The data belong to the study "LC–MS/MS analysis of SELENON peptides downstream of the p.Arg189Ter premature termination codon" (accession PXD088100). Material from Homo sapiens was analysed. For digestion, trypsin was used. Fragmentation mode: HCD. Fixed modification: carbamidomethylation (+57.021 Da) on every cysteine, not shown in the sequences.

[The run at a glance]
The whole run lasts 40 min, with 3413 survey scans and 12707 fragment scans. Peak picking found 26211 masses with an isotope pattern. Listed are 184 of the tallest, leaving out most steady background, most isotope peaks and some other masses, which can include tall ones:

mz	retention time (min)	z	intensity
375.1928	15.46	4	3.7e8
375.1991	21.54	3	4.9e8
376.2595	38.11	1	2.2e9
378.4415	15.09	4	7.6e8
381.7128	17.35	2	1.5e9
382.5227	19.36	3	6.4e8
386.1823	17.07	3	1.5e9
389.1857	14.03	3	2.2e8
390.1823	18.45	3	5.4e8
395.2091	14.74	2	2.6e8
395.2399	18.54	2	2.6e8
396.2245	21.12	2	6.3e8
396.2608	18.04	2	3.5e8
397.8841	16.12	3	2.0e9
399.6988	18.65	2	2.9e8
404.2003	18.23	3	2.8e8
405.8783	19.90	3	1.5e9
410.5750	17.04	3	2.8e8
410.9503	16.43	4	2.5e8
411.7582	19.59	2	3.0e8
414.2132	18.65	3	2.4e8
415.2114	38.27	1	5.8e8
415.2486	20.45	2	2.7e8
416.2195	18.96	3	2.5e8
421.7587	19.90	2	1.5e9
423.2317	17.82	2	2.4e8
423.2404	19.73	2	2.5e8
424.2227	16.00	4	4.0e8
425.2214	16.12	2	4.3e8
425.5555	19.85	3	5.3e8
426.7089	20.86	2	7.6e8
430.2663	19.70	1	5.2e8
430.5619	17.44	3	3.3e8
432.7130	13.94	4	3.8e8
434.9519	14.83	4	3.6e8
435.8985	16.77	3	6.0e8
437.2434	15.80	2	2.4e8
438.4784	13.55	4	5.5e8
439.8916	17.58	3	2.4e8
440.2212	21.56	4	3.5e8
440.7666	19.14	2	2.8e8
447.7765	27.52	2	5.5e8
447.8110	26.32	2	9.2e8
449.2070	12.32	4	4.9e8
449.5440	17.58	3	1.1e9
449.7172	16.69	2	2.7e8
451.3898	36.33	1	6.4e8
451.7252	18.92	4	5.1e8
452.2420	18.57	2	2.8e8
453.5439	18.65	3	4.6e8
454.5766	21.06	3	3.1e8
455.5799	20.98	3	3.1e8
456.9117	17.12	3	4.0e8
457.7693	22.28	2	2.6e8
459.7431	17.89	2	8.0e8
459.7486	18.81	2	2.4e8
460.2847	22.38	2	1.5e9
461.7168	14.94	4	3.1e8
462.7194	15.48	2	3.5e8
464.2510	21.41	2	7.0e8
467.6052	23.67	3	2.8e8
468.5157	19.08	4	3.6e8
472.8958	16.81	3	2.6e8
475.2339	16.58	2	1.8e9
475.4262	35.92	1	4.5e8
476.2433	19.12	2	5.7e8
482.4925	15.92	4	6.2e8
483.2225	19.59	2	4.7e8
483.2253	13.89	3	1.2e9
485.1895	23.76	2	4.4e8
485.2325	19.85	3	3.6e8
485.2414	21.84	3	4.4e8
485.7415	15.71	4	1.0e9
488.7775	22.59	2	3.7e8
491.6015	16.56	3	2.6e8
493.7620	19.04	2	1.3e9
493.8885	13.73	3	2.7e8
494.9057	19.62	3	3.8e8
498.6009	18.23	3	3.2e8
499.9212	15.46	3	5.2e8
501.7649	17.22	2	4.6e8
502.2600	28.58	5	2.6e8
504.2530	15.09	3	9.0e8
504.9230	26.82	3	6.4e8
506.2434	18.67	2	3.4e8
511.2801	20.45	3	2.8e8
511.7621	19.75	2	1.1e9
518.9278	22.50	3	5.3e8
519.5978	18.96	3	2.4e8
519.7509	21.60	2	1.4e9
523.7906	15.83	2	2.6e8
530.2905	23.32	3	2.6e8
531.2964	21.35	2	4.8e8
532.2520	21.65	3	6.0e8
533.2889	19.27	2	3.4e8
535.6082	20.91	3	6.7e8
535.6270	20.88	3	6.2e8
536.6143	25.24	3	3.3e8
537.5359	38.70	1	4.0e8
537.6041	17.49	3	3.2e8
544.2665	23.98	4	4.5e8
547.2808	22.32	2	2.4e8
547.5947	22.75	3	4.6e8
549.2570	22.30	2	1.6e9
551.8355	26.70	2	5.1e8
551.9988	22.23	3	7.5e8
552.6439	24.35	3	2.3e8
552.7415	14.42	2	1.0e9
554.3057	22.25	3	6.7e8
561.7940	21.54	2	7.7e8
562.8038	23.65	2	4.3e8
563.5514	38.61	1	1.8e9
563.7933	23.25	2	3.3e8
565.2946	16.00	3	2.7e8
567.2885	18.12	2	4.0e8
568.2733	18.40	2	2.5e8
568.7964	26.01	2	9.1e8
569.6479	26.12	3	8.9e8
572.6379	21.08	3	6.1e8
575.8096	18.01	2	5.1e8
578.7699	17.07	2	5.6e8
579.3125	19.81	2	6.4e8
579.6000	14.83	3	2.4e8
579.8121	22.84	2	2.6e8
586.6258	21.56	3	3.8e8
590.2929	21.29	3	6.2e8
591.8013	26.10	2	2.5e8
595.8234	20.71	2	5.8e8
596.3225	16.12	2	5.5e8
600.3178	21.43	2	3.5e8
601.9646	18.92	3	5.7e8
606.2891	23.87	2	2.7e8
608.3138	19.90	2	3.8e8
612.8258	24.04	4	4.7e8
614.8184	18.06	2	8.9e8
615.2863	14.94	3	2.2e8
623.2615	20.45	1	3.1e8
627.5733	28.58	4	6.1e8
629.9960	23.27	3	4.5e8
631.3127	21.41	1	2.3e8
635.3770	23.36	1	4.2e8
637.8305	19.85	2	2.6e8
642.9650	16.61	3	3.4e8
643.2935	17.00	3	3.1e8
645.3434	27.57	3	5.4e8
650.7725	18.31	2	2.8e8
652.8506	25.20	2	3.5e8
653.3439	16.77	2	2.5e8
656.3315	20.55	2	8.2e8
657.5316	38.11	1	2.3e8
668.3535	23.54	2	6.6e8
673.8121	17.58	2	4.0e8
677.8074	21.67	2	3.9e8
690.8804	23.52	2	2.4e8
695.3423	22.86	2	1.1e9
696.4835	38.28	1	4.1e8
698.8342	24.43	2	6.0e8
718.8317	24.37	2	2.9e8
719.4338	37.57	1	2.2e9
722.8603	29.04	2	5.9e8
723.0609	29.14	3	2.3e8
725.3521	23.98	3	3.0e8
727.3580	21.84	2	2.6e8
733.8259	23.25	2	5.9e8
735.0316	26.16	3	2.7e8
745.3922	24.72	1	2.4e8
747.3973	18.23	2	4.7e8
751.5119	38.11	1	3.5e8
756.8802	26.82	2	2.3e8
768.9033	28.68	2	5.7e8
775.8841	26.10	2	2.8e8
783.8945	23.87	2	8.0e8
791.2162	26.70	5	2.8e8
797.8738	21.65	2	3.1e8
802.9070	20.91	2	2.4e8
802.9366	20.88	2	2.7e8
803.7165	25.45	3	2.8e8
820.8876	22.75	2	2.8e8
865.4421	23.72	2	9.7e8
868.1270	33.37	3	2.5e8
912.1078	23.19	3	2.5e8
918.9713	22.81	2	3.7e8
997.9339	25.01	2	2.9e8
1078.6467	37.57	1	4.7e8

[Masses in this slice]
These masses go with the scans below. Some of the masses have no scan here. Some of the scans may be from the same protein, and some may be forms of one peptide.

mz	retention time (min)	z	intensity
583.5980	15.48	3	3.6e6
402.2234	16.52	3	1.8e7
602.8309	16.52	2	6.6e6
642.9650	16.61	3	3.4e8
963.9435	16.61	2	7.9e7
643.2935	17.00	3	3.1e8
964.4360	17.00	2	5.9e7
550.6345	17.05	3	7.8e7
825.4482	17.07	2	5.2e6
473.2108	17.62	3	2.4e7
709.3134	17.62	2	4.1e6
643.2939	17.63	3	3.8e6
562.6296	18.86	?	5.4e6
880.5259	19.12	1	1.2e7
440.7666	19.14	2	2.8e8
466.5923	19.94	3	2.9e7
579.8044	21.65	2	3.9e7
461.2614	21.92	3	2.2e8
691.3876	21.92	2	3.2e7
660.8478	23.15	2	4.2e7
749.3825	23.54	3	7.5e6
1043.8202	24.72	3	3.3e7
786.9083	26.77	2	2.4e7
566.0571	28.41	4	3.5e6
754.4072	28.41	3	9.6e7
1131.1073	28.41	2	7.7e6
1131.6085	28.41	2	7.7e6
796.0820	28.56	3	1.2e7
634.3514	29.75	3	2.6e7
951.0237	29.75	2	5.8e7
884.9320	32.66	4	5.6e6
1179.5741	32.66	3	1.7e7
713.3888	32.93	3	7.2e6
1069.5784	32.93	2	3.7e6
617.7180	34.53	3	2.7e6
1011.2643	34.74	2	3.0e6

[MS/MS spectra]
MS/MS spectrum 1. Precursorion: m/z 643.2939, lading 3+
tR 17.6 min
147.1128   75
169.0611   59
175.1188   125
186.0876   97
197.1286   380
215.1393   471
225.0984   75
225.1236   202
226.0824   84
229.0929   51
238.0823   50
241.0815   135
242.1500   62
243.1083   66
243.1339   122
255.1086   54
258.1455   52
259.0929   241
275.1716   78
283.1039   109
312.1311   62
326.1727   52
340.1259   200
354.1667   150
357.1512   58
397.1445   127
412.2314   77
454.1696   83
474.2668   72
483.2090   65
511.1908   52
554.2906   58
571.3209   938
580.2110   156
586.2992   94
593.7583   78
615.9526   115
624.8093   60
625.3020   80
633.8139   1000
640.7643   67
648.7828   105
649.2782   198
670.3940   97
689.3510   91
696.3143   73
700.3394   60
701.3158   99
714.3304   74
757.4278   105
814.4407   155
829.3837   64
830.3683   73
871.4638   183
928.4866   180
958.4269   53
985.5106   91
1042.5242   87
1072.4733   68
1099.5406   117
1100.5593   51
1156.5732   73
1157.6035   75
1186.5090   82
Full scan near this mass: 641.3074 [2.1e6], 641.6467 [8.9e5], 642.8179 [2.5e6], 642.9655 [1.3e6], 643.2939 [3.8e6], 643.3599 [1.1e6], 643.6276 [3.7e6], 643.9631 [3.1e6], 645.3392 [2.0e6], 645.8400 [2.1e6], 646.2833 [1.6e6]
Marked peaks: 147.1128 is y1 | 215.1393 is a2 | 225.1236 is b2-H2O | 243.1339 is b2 | 258.1455 is y2-NH3 | 275.1716 is y2 | 312.1311 is int SSH | 354.1667 is b3-H2O | 357.1512 is int QNN | 412.2314 is y3 | 483.2090 is b4-H2O | 586.2992 is y5 | 593.7583 is y10++ | 648.7828 is y11-H2O++ | 649.2782 is y11-NH3++ | 701.3158 is y6 | 714.3304 is y12++ | 830.3683 is y7 | 958.4269 is y8 | 1072.4733 is y9 | 1186.5090 is y10
Assignment: ELEELQNNQEN(deam)SSHQK, probability 0.55; alternatively ELEELQNN(deam)QENSSHQK, probability 0.20; alternatively ELEELQNNQ(deam)ENSSHQK, probability 0.20

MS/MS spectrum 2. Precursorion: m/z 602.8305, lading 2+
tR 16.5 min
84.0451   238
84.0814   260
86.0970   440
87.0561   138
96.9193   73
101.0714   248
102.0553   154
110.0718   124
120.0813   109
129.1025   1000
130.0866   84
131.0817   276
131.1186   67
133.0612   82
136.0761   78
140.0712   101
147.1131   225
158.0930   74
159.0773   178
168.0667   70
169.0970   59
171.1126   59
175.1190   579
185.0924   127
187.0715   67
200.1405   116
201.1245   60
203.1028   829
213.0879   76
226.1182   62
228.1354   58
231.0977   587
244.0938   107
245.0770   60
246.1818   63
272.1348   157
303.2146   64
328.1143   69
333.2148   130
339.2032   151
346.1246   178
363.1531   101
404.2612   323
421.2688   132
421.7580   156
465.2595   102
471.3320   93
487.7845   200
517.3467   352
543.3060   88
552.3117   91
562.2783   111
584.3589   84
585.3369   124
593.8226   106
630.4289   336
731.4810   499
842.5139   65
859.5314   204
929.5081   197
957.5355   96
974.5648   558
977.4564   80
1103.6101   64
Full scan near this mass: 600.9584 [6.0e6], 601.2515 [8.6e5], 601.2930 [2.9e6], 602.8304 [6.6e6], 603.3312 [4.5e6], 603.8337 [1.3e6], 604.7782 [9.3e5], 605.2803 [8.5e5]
Marked peaks: 84.0451 is immonium E-H2O | 84.0814 is immonium K-NH3 | 86.0970 is immonium L/I | 101.0714 is immonium Q | 102.0553 is immonium E | 158.0930 is y1-NH3 | 175.1190 is y1 | 203.1028 is a2 | 213.0879 is b2-H2O | 231.0977 is b2 | 244.0938 is int DQ | 245.0770 is int ED | 303.2146 is y2 | 328.1143 is b3-H2O | 346.1246 is b3 | 404.2612 is y3 | 421.2688 is y7-H2O++ | 421.7580 is y7-NH3++ | 487.7845 is y8++ | 517.3467 is y4 | 543.3060 is y9-H2O++ | 552.3117 is y9++ | 593.8226 is precursor-H2O++ | 630.4289 is y5 | 731.4810 is y6 | 842.5139 is y7-NH3 | 859.5314 is y7 | 957.5355 is y8-NH3 | 974.5648 is y8 | 1103.6101 is y9
Assignment: TEDQTLITKR, probability 0.99

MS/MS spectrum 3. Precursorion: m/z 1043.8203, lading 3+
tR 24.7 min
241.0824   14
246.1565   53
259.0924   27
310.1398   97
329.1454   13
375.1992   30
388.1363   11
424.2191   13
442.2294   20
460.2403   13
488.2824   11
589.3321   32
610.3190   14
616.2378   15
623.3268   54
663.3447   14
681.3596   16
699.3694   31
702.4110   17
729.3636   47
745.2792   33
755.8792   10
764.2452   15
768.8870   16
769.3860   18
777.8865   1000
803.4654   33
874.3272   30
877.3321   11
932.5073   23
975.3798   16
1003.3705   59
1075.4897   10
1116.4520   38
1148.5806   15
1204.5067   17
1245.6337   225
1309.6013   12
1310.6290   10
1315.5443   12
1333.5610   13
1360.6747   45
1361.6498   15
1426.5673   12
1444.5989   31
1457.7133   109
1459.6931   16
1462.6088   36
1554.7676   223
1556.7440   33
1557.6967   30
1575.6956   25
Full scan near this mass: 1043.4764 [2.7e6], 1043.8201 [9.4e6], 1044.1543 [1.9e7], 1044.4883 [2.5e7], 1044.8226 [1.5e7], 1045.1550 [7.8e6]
Marked peaks: 241.0824 is int EE-H2O | 246.1565 is y2 | 259.0924 is int EE | 310.1398 is int PPD | 375.1992 is y3 | 388.1363 is int EEE | 442.2294 is b5-H2O | 460.2403 is b5 | 488.2824 is y4 | 589.3321 is y5 | 610.3190 is b7-H2O | 616.2378 is int PAASCE | 623.3268 is y11++ | 681.3596 is b8-H2O | 699.3694 is b8 | 702.4110 is y6 | 729.3636 is y13++ | 768.8870 is y14-H2O++ | 769.3860 is y14-H2O++ M+1 | 777.8865 is y14++ | 803.4654 is y7 | 932.5073 is y8 | 1148.5806 is y10 | 1204.5067 is b12 | 1245.6337 is y11 | 1315.5443 is b13-H2O | 1333.5610 is b13 | 1360.6747 is y12 | 1444.5989 is b14-H2O | 1457.7133 is y13 | 1462.6088 is b14 | 1554.7676 is y14 | 1575.6956 is b15
Assignment: LTGSTPAASCEEEELPPDPSEETLTIEAR, probability 0.99

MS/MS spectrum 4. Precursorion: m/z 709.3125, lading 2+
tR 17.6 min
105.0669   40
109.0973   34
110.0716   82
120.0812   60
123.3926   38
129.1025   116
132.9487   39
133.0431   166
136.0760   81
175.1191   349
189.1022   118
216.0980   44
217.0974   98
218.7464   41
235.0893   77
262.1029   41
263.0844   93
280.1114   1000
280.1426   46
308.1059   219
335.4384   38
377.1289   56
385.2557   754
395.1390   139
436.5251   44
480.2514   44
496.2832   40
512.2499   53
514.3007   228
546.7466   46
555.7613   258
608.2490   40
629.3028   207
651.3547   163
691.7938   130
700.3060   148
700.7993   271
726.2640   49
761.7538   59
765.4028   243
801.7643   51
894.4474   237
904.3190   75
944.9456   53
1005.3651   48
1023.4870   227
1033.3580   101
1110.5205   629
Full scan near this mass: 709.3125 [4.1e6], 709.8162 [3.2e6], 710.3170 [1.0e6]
Marked peaks: 110.0716 is immonium H | 120.0812 is immonium F | 133.0431 is a1 | 175.1191 is y1 | 280.1114 is a2 | 308.1059 is b2 | 377.1289 is b3-H2O | 385.2557 is y3 | 395.1390 is b3 | 496.2832 is y4-H2O | 512.2499 is y8++ | 514.3007 is y4 | 546.7466 is y9-H2O++ | 555.7613 is y9++ | 629.3028 is y10++ | 651.3547 is y5 | 700.3060 is precursor-H2O++ | 700.7993 is precursor-NH3++ | 765.4028 is y6 | 894.4474 is y7 | 904.3190 is b7 | 1023.4870 is y8 | 1033.3580 is b8 | 1110.5205 is y9
Assignment: CFSEENHEPLR, probability 0.99

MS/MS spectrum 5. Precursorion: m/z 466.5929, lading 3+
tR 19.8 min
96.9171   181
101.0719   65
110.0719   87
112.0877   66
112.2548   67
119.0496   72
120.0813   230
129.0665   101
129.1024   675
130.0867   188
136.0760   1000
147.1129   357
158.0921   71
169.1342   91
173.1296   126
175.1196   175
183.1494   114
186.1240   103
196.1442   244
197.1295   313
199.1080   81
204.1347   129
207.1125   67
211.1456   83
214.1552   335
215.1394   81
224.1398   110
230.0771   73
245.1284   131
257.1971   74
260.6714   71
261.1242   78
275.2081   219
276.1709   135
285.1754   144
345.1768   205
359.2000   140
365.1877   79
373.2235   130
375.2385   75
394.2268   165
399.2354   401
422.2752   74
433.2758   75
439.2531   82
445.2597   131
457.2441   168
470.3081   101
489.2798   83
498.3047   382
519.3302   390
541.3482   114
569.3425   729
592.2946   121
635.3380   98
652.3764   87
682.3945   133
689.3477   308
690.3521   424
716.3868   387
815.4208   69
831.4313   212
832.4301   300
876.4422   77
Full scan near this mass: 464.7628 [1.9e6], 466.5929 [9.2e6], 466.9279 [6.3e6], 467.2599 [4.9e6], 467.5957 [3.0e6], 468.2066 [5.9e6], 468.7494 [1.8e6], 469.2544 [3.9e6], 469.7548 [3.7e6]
Marked peaks: 112.0877 is immonium R-NH3 | 120.0813 is immonium F | 129.1024 is y1-H2O | 130.0867 is y1-NH3 | 136.0760 is immonium Y | 147.1129 is y1 | 245.1284 is int PF | 257.1971 is y2-H2O | 261.1242 is int YP | 275.2081 is y2 | 276.1709 is b5-H2O++ | 285.1754 is b5++ | 373.2235 is int PFK | 399.2354 is b3 | 422.2752 is y3 | 445.2597 is precursor-CH4SO+++ | 470.3081 is a4 | 498.3047 is b4 | 519.3302 is y4 | 541.3482 is a5 | 569.3425 is b5 | 652.3764 is b6-CH4SO | 682.3945 is y5
Assignment: RLEVAM(ox)YPFKK, probability 0.99

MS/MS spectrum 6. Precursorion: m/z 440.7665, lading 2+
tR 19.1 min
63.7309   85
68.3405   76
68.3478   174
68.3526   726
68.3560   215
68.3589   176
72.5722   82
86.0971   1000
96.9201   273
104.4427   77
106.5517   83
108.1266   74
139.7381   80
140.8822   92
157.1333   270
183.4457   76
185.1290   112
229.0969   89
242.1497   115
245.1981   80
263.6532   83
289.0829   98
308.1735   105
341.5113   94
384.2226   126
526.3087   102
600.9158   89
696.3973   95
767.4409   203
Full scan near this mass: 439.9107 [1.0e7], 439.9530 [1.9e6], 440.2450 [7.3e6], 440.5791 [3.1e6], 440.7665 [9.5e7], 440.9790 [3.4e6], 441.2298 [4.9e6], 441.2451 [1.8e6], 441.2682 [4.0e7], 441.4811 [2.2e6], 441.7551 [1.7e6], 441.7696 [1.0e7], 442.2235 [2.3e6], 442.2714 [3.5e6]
Marked peaks: 86.0971 is immonium L/I | 157.1333 is a2 | 185.1290 is b2 | 242.1497 is b3 | 263.6532 is y4++ | 308.1735 is int GLH | 384.2226 is y7++ | 526.3087 is y4 | 696.3973 is y6 | 767.4409 is y7
Assignment: LAGLHLEK, probability 0.90

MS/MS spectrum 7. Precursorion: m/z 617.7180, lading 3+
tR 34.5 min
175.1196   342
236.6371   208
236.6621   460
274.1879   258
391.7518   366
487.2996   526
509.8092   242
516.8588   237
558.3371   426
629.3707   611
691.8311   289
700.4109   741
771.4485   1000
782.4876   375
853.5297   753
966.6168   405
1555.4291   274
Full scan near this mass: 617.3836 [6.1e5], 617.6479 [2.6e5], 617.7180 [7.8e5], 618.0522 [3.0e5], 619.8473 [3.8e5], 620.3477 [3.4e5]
Marked peaks: 175.1196 is y1 | 274.1879 is y2 | 391.7518 is b8++ | 487.2996 is y5 | 558.3371 is y6 | 629.3707 is y7 | 700.4109 is y8 | 771.4485 is y9 | 782.4876 is b8 | 853.5297 is b9 | 966.6168 is b10
Assignment: ARSLALLGALLAAAAAAAVR at M+1, probability 0.99

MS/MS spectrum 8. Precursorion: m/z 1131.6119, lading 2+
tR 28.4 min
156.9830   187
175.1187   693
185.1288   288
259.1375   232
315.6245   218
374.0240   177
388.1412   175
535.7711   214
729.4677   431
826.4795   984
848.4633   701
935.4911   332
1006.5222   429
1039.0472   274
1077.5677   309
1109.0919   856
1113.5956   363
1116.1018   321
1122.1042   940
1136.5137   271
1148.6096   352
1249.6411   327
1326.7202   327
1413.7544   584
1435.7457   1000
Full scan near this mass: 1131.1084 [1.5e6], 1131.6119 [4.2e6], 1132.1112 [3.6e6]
Marked peaks: 175.1187 is y1 | 185.1288 is b2 | 259.1375 is y2-NH3 | 826.4795 is b8 | 848.4633 is y8 | 935.4911 is y9 | 1006.5222 is y10 | 1039.0472 is y20++ | 1077.5677 is y11 | 1113.5956 is b10 | 1122.1042 is precursor-H2O++ | 1148.6096 is y12 | 1249.6411 is y13 | 1326.7202 is b13 | 1413.7544 is b14 | 1435.7457 is y14
Assignment: LALSGLRN(deam)WTAAASPSAVFATR at M+1, probability 0.90

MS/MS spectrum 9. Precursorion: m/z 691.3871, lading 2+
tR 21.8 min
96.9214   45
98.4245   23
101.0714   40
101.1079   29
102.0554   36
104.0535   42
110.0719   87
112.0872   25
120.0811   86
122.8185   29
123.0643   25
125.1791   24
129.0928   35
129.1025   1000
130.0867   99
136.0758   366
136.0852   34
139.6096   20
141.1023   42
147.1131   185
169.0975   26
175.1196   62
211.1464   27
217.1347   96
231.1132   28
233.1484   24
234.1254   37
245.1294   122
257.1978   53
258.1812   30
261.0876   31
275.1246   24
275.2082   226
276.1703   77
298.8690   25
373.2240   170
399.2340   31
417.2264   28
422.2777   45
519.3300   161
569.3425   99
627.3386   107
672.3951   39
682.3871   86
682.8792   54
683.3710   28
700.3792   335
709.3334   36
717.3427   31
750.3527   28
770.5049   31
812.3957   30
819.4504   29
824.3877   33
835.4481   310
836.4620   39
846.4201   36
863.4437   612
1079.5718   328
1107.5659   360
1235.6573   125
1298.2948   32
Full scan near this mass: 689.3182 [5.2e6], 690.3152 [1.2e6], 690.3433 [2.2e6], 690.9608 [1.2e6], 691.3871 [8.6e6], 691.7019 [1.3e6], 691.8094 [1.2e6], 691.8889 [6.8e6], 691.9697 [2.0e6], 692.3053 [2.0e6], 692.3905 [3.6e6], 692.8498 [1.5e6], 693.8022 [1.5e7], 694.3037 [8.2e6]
Compared with scan 5, this peptide measures about 16.00 Da lighter. Shared peaks include that scan's b3, b5, y1, y2, y3, y4 and y5.
Marked peaks: 101.1079 is immonium K | 102.0554 is immonium E | 104.0535 is immonium M | 112.0872 is immonium R-NH3 | 120.0811 is immonium F | 129.1025 is y1-H2O | 130.0867 is y1-NH3 | 136.0758 is immonium Y | 147.1131 is y1 | 217.1347 is int PF-CO | 245.1294 is int PF | 257.1978 is y2-H2O | 258.1812 is y2-NH3 | 275.2082 is y2 | 276.1703 is b5-H2O++ | 373.2240 is int PFK | 399.2340 is b3 | 422.2777 is y3 | 519.3300 is y4 | 569.3425 is b5 | 682.3871 is y5 | 682.8792 is precursor-NH3++ | 700.3792 is b6 | 835.4481 is a7 | 846.4201 is b7-NH3 | 863.4437 is b7 | 1079.5718 is a9 | 1107.5659 is b9 | 1235.6573 is b10
Assignment: RLEVAMYPFKK, probability 0.99

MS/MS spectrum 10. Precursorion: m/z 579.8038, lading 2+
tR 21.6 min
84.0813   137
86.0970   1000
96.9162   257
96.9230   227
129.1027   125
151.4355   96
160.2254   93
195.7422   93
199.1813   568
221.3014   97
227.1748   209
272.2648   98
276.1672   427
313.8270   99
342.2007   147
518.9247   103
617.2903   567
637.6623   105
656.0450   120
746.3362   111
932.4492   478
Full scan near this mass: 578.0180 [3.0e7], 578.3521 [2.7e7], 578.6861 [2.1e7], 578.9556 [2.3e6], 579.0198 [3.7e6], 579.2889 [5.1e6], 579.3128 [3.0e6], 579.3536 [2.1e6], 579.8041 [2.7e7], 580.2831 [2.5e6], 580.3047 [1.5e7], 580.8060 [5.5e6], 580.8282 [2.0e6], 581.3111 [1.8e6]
Marked peaks: nothing assigned
Assignment: no confident match

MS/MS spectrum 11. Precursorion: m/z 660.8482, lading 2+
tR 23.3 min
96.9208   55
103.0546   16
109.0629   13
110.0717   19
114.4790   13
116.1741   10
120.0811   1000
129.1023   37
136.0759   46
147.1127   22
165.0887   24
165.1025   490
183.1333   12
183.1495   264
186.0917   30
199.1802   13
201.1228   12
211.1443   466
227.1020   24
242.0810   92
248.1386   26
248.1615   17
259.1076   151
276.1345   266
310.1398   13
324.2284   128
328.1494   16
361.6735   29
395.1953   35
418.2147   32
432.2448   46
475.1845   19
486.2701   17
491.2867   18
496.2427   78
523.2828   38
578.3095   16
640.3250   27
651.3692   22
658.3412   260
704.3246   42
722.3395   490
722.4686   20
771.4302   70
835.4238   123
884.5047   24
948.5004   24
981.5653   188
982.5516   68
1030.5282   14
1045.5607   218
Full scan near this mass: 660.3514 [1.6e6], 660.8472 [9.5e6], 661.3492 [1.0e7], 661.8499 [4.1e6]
Marked peaks: 120.0811 is immonium F | 129.1023 is y1-H2O | 147.1127 is y1 | 183.1495 is int PL-CO | 211.1443 is int PL | 227.1020 is int PE | 248.1386 is a2 | 248.1615 is y2 | 259.1076 is b2-NH3 | 276.1345 is b2 | 310.1398 is int PET-H2O | 324.2284 is int PLL | 328.1494 is int PET | 361.6735 is y6++ | 395.1953 is y3 | 418.2147 is y7++ | 432.2448 is y4-CH4SO | 475.1845 is int PETM(ox) | 486.2701 is b4 | 491.2867 is y9-CH4SO++ | 496.2427 is y4 | 523.2828 is y9++ | 578.3095 is y10-H2O++ | 651.3692 is int PLLPET | 658.3412 is y6-CH4SO | 704.3246 is y6-H2O | 722.3395 is y6 | 835.4238 is y7 | 884.5047 is y8-CH4SO | 948.5004 is y8 | 981.5653 is y9-CH4SO | 1045.5607 is y9
Assignment: FQPLLPETM(ox)TK, probability 0.99

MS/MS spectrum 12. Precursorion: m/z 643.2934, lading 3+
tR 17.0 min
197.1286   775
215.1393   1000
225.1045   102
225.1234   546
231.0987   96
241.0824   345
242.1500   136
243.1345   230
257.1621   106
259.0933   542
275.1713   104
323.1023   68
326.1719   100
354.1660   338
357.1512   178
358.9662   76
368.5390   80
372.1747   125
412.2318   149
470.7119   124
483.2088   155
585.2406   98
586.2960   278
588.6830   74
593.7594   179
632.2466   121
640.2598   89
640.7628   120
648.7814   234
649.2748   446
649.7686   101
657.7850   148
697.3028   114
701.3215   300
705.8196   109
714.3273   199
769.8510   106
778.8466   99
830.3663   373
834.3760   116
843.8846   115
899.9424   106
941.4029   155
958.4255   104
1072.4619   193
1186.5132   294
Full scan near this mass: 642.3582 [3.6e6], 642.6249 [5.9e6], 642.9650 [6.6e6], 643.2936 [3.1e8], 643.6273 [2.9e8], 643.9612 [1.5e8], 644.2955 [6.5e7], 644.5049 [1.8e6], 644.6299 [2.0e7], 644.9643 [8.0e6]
Marked peaks: 215.1393 is a2 | 225.1234 is b2-H2O | 231.0987 is int EE-CO | 241.0824 is int EE-H2O | 242.1500 is int LQ | 243.1345 is b2 | 257.1621 is y2-H2O | 259.0933 is int EE | 275.1713 is y2 | 354.1660 is b3-H2O | 357.1512 is int QNN | 372.1747 is b3 | 412.2318 is y3 | 470.7119 is y8-H2O++ | 483.2088 is b4-H2O | 585.2406 is y10-NH3++ | 586.2960 is y5 | 593.7594 is y10++ | 648.7814 is y11-H2O++ | 649.2748 is y11-NH3++ | 657.7850 is y11++ | 701.3215 is y6 | 705.8196 is y12-NH3++ | 714.3273 is y12++ | 769.8510 is y13-H2O++ | 778.8466 is y13++ | 830.3663 is y7 | 834.3760 is y14-H2O++ | 941.4029 is y8-NH3 | 958.4255 is y8 | 1072.4619 is y9 | 1186.5132 is y10
Assignment: ELEELQNNQEN(deam)SSHQK, probability 0.99

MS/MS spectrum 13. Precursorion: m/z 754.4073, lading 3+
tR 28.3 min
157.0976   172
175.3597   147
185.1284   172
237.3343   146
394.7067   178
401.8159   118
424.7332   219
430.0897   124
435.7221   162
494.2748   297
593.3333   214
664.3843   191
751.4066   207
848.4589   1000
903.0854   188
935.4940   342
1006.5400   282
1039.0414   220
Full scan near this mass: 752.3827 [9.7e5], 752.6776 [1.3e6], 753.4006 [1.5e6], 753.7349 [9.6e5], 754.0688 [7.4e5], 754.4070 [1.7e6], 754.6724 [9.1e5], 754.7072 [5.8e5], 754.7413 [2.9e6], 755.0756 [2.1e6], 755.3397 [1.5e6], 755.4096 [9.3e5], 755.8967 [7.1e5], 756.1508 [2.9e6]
Marked peaks: 185.1284 is b2 | 424.7332 is y8++ | 494.2748 is y4 | 593.3333 is y5 | 664.3843 is y6 | 751.4066 is y7 | 848.4589 is y8 | 935.4940 is y9 | 1006.5400 is y10 | 1039.0414 is y20++
Assignment: LALSGLRN(deam)WTAAASPSAVFATR, probability 0.90

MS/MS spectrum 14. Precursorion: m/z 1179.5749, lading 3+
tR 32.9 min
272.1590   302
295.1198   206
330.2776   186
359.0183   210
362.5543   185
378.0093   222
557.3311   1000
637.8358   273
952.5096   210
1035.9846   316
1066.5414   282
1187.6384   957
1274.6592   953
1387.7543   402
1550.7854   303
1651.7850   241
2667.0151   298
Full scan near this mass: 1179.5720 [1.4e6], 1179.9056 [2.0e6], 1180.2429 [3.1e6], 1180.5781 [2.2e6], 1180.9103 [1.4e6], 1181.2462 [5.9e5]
Marked peaks: 272.1590 is b3 | 557.3311 is y5 | 637.8358 is y11++ | 1187.6384 is y10 | 1274.6592 is y11 | 1387.7543 is y12 | 1550.7854 is y13
Assignment: TLGTDGLFLFSSLDTDGDMYISPEEFKPIAEK, probability 0.60

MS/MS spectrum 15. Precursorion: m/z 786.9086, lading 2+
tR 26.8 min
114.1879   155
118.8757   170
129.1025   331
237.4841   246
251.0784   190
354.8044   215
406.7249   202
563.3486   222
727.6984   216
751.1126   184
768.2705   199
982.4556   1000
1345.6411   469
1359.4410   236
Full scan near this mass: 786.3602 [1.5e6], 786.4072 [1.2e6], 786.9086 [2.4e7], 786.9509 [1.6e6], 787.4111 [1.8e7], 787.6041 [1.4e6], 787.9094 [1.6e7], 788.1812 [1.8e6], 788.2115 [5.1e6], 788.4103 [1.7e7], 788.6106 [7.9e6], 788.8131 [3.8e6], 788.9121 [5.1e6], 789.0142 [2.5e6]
Marked peaks: 982.4556 is y8 | 1345.6411 is y11
Assignment: KVSYLPFTEAFDR, probability 0.60

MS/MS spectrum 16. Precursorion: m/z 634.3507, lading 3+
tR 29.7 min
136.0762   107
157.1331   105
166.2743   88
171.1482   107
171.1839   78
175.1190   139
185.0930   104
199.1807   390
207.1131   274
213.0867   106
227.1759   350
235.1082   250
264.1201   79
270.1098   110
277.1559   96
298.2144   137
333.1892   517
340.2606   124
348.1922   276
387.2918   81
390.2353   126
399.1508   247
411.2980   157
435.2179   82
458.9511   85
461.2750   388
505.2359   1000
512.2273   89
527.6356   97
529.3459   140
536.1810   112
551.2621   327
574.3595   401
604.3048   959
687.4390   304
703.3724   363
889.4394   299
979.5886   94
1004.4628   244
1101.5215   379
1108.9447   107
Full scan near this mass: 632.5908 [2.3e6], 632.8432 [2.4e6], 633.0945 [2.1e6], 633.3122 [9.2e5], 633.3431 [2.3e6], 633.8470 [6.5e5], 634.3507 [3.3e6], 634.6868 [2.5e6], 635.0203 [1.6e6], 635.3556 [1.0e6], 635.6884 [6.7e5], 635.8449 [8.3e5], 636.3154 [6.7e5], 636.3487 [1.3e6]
Marked peaks: 136.0762 is immonium Y | 175.1190 is y1 | 185.0930 is int PD-CO | 199.1807 is a2 | 207.1131 is int YA-CO | 213.0867 is int PD | 227.1759 is b2 | 235.1082 is int YA | 270.1098 is int PDG | 277.1559 is int IY | 298.2144 is int AIL | 333.1892 is y3 | 340.2606 is b3 | 348.1922 is int IYA | 399.1508 is int PDGE | 461.2750 is int LIYA | 505.2359 is y5 | 551.2621 is y11++ | 574.3595 is b5 | 604.3048 is y6 | 687.4390 is b6 | 703.3724 is y7 | 889.4394 is y9 | 1004.4628 is y10 | 1101.5215 is y11
Assignment: LLIYAILPDGEVVGDSAR, probability 0.99

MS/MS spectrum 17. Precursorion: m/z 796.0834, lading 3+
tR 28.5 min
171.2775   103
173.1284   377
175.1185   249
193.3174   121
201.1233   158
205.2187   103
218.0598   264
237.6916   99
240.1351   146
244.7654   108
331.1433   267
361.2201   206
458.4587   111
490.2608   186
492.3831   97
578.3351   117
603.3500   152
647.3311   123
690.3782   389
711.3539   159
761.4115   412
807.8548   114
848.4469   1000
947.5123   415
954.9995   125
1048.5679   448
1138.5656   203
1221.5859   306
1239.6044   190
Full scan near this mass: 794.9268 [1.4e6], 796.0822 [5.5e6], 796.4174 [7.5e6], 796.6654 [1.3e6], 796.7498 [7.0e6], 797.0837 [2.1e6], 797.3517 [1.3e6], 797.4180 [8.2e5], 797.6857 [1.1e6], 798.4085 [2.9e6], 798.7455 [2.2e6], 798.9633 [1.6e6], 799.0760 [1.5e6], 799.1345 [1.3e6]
Marked peaks: 173.1284 is int LS-CO | 175.1185 is y1 | 201.1233 is int LS | 218.0598 is b2 | 331.1433 is b3 | 361.2201 is y3 | 490.2608 is y4 | 603.3500 is y5 | 690.3782 is y6 | 711.3539 is b13-H2O++ | 761.4115 is y7 | 848.4469 is y8 | 947.5123 is y9 | 1048.5679 is y10 | 1138.5656 is b10 | 1221.5859 is b11-H2O | 1239.6044 is b11
Assignment: GCLLLSHLN(deam)ETVTVSASLESVR, probability 0.90

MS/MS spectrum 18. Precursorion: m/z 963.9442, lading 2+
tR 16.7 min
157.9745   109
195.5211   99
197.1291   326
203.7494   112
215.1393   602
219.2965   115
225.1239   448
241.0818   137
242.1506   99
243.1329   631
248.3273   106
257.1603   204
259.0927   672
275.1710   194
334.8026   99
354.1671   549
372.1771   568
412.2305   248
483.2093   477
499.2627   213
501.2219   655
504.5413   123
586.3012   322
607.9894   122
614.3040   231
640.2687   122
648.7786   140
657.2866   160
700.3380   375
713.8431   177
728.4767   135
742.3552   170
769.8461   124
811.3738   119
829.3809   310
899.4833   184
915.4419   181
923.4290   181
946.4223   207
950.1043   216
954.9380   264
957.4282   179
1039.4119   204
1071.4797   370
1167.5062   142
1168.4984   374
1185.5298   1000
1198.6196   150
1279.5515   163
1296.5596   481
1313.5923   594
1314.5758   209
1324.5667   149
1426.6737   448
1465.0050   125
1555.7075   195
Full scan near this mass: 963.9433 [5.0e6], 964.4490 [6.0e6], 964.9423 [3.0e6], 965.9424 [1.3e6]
Against scan 12, this peptide measures about 0.98 Da lighter. Shared peaks include that scan's b2, b3, y2, y3 and y5. Moved by the same mass: scan 12's y6 to 700.3380, y7 to 829.3809, y8 to 957.4282, y9 to 1071.4797, y10 to 1185.5298.
Marked peaks: 215.1393 is a2 | 225.1239 is b2-H2O | 241.0818 is int EE-H2O | 242.1506 is int LQ | 243.1329 is b2 | 257.1603 is y2-H2O | 259.0927 is int EE | 275.1710 is y2 | 354.1671 is b3-H2O | 372.1771 is b3 | 412.2305 is y3 | 483.2093 is b4-H2O | 499.2627 is y4 | 501.2219 is b4 | 586.3012 is y5 | 614.3040 is b5 | 648.7786 is y11-NH3++ | 657.2866 is y11++ | 700.3380 is y6 | 713.8431 is y12++ | 742.3552 is b6 | 769.8461 is y13-NH3++ | 811.3738 is y7-H2O | 829.3809 is y7 | 954.9380 is precursor-H2O++ | 957.4282 is y8 | 1071.4797 is y9 | 1167.5062 is y10-H2O | 1168.4984 is y10-NH3 | 1185.5298 is y10 | 1296.5596 is y11-NH3 | 1313.5923 is y11 | 1324.5667 is b11-NH3 | 1426.6737 is y12 | 1555.7075 is y13
Assignment: ELEELQNNQENSSHQK, probability 0.99

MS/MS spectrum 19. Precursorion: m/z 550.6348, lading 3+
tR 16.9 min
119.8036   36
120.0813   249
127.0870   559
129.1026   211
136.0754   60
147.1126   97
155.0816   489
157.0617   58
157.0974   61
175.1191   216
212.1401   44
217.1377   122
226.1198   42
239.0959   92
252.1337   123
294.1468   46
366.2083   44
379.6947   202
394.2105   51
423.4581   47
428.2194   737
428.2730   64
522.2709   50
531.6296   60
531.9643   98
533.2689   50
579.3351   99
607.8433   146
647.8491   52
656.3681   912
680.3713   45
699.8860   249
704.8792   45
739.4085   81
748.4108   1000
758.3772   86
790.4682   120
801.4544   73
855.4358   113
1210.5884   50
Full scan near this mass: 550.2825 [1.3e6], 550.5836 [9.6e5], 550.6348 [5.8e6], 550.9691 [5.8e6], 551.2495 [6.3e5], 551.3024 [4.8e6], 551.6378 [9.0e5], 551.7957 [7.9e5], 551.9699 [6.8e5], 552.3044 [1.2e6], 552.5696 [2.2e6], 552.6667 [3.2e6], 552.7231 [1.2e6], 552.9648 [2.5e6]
Marked peaks: 127.0870 is a2 | 155.0816 is b2 | 175.1191 is y1 | 226.1198 is int QP | 252.1337 is b3 | 394.2105 is int AQPP | 428.2730 is y3 | 522.2709 is int PGPAAQ | 531.6296 is y16+++ | 531.9643 is y16+++ M+1 | 533.2689 is int PPSPGP | 579.3351 is y11++ | 607.8433 is y12++ | 647.8491 is y13-NH3++ | 656.3681 is y13++ | 699.8860 is y14++ | 739.4085 is y15-H2O++ | 748.4108 is y15++ | 790.4682 is y7
Assignment: GPPSPGPAAQPPAPPRR, probability 0.99

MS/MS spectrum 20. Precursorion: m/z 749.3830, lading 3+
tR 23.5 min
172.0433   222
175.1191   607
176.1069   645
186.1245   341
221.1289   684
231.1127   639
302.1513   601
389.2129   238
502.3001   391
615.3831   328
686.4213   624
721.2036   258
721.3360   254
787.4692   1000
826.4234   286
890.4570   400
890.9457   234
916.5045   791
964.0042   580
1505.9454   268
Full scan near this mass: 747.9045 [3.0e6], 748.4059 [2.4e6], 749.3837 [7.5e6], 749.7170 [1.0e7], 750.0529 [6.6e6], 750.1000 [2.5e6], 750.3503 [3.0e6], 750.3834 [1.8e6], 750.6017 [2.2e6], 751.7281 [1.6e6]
Marked peaks: 175.1191 is y1 | 186.1245 is int GK | 221.1289 is a2 | 231.1127 is b2-H2O | 302.1513 is b3-H2O | 389.2129 is y3 | 502.3001 is y4 | 615.3831 is y5 | 686.4213 is y6 | 721.3360 is b12-H2O++ | 787.4692 is y7 | 826.4234 is y14++ | 890.4570 is y15++ | 916.5045 is y8 | 964.0042 is y16++
Assignment: FTAFKEEYEGKETALLVDR, probability 0.99

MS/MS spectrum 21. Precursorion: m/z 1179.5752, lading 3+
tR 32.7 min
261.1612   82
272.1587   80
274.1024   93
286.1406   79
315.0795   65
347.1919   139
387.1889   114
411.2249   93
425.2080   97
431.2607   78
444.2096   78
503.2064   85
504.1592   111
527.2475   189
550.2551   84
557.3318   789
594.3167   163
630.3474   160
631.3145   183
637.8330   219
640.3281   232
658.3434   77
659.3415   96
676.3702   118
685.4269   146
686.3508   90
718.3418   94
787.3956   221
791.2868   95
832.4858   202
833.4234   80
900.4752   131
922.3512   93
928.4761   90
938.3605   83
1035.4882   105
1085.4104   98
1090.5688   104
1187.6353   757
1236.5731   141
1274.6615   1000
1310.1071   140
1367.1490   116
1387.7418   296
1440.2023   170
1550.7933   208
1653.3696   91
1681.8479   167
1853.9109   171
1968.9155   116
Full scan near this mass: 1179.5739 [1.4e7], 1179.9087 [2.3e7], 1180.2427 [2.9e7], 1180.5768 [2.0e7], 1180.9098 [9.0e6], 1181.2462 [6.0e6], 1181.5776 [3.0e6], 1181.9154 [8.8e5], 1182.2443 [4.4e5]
Marked peaks: 261.1612 is int LF | 272.1587 is b3 | 274.1024 is int GTD | 286.1406 is int DGL | 347.1919 is y3 | 387.1889 is int LGTD | 411.2249 is int PIAE | 431.2607 is int GLFL | 527.2475 is b6-H2O | 557.3318 is y5 | 594.3167 is y10++ | 630.3474 is a7 | 637.8330 is y11++ | 640.3281 is b7-H2O | 658.3434 is b7 | 685.4269 is y6 | 787.3956 is b8-H2O | 832.4858 is y7 | 900.4752 is b9-H2O | 1035.4882 is y18++ | 1090.5688 is y9 | 1187.6353 is y10 | 1236.5731 is y22++ | 1274.6615 is y11 | 1310.1071 is y23++ | 1387.7418 is y12 | 1440.2023 is y25++ | 1550.7933 is y13 | 1681.8479 is y14 | 1853.9109 is y16 | 1968.9155 is y17
Assignment: TLGTDGLFLFSSLDTDGDMYISPEEFKPIAEK, probability 0.99

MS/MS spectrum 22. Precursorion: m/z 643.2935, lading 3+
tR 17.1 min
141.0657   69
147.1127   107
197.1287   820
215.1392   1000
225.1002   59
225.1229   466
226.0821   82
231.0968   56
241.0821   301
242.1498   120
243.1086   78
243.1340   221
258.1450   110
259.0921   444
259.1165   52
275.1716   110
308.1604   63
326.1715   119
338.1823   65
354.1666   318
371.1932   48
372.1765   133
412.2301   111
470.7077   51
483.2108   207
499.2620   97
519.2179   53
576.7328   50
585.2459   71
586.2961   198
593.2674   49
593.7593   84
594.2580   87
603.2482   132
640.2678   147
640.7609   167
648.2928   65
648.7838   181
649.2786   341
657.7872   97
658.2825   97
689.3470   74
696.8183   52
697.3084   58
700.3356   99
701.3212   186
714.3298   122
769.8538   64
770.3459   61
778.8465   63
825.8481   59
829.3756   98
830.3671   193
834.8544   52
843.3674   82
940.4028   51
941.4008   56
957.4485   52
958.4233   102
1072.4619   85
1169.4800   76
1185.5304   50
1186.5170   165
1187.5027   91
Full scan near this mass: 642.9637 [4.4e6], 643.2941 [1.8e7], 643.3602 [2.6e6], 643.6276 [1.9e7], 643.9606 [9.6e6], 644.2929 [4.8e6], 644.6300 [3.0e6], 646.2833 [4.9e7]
The same precursor as scan 12 and at about the same time. The peaks in common include scan 12's y7, y8, y9, y10, y10++, y11++, y12++ and y13++.
Marked peaks: 147.1127 is y1 | 215.1392 is a2 | 225.1002 is int SH | 225.1229 is b2-H2O | 231.0968 is int EE-CO | 241.0821 is int EE-H2O | 242.1498 is int LQ | 243.1086 is int QN | 243.1340 is b2 | 258.1450 is y2-NH3 | 259.0921 is int EE | 275.1716 is y2 | 354.1666 is b3-H2O | 371.1932 is int ELQ | 372.1765 is b3 | 412.2301 is y3 | 470.7077 is y8-H2O++ | 483.2108 is b4-H2O | 499.2620 is y4 | 585.2459 is y10-NH3++ | 586.2961 is y5 | 593.7593 is y10++ | 594.2580 is y10++ M+1 | 648.7838 is y11-H2O++ | 649.2786 is y11-NH3++ | 657.7872 is y11++ | 701.3212 is y6 | 714.3298 is y12++ | 778.8465 is y13++ | 830.3671 is y7 | 834.8544 is y14-NH3++ | 843.3674 is y14++ | 941.4008 is y8-NH3 | 958.4233 is y8 | 1072.4619 is y9 | 1169.4800 is y10-NH3 | 1186.5170 is y10
Assignment: ELEELQNNQEN(deam)SSHQK, probability 0.98

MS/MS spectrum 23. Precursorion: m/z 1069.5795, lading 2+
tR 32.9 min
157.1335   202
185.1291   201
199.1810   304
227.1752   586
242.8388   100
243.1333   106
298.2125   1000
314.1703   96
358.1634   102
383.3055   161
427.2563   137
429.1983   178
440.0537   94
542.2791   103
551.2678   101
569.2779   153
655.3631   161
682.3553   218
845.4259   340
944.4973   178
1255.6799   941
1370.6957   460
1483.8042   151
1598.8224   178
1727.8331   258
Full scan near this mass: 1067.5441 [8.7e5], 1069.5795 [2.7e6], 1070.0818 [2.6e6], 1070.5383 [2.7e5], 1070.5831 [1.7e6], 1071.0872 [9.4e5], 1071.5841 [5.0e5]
Marked peaks: 157.1335 is int LA-CO | 185.1291 is int LA | 199.1810 is a2 | 227.1752 is b2 | 243.1333 is int IE | 298.2125 is b3 | 314.1703 is int AIE | 358.1634 is int IED | 427.2563 is int LAIE | 429.1983 is int AIED | 551.2678 is y4-H2O | 569.2779 is y4 | 655.3631 is b6 | 682.3553 is y5 | 845.4259 is y6 | 944.4973 is y7 | 1255.6799 is y10 | 1370.6957 is y11 | 1483.8042 is y12 | 1598.8224 is y13 | 1727.8331 is y14
Assignment: LLAIEDIDPTLVYIQYMK, probability 0.99

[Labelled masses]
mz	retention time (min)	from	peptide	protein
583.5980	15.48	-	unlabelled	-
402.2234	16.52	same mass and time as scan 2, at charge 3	TEDQTLITKR	CSTF3
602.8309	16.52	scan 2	TEDQTLITKR	CSTF3
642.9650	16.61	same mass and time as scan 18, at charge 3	ELEELQNNQENSSHQK	SELENON
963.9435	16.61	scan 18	ELEELQNNQENSSHQK	SELENON
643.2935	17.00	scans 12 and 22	ELEELQNNQEN(deam)SSHQK	SELENON
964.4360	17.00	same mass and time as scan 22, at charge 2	ELEELQNNQEN(deam)SSHQK	SELENON
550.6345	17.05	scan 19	GPPSPGPAAQPPAPPRR	SELENON
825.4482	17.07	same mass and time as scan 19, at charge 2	GPPSPGPAAQPPAPPRR	SELENON
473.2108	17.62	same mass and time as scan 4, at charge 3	CFSEENHEPLR	VPS35
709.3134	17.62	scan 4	CFSEENHEPLR	VPS35
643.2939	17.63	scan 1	ELEELQNNQEN(deam)SSHQK (site uncertain)	SELENON
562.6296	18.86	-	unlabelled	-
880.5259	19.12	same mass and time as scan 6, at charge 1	LAGLHLEK	SELENON
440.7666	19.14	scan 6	LAGLHLEK	SELENON
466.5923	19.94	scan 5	RLEVAM(ox)YPFKK	SELENON
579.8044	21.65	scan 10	unlabelled	-
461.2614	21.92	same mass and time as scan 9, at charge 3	RLEVAMYPFKK	SELENON
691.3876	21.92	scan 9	RLEVAMYPFKK	SELENON
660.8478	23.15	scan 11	FQPLLPETM(ox)TK	SELENON
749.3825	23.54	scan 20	FTAFKEEYEGKETALLVDR	CSTF3
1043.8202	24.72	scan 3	LTGSTPAASCEEEELPPDPSEETLTIEAR	a variant or close relative of SELENON
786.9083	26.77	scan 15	KVSYLPFTEAFDR (uncertain)	SELENON, if the peptide is right
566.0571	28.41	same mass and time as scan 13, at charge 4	LALSGLRN(deam)WTAAASPSAVFATR	SELENON
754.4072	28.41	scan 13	LALSGLRN(deam)WTAAASPSAVFATR	SELENON
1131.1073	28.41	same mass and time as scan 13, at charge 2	LALSGLRN(deam)WTAAASPSAVFATR	SELENON
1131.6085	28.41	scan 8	LALSGLRN(deam)WTAAASPSAVFATR at M+1	SELENON
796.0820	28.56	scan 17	GCLLLSHLN(deam)ETVTVSASLESVR	A2M of Bos taurus, a contaminant
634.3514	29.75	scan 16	LLIYAILPDGEVVGDSAR	A2M of Bos taurus, a contaminant
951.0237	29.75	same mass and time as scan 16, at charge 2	LLIYAILPDGEVVGDSAR	A2M of Bos taurus, a contaminant
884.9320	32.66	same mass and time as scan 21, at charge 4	TLGTDGLFLFSSLDTDGDMYISPEEFKPIAEK	SELENON
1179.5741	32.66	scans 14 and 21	TLGTDGLFLFSSLDTDGDMYISPEEFKPIAEK	SELENON
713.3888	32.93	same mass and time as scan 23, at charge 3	LLAIEDIDPTLVYIQYMK	CSTF3
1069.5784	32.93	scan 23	LLAIEDIDPTLVYIQYMK	CSTF3
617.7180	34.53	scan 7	ARSLALLGALLAAAAAAAVR at M+1	SELENON
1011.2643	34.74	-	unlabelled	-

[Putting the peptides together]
- Scans 1, 3, 5, 6, 7, 8, 9, 11, 12, 13, 18, 19, 21 and 22: 9 peptides of Selenoprotein N (SELENON, Q9NZV5) or of its close relatives. Scans 14 and 15 may belong here too.
- Scans 2, 20 and 23: 3 peptides of Cleavage stimulation factor subunit 3 (CSTF3, Q12996). These scans cover residues 266-275, 366-383 and 509-527 of its 717 residues.
- Scans 16 and 17: 2 peptides of Alpha-2-macroglobulin (A2M, Q7SIH1, Bos taurus), a common contaminant. These scans cover residues 47-68 and 540-557 of its 1510 residues.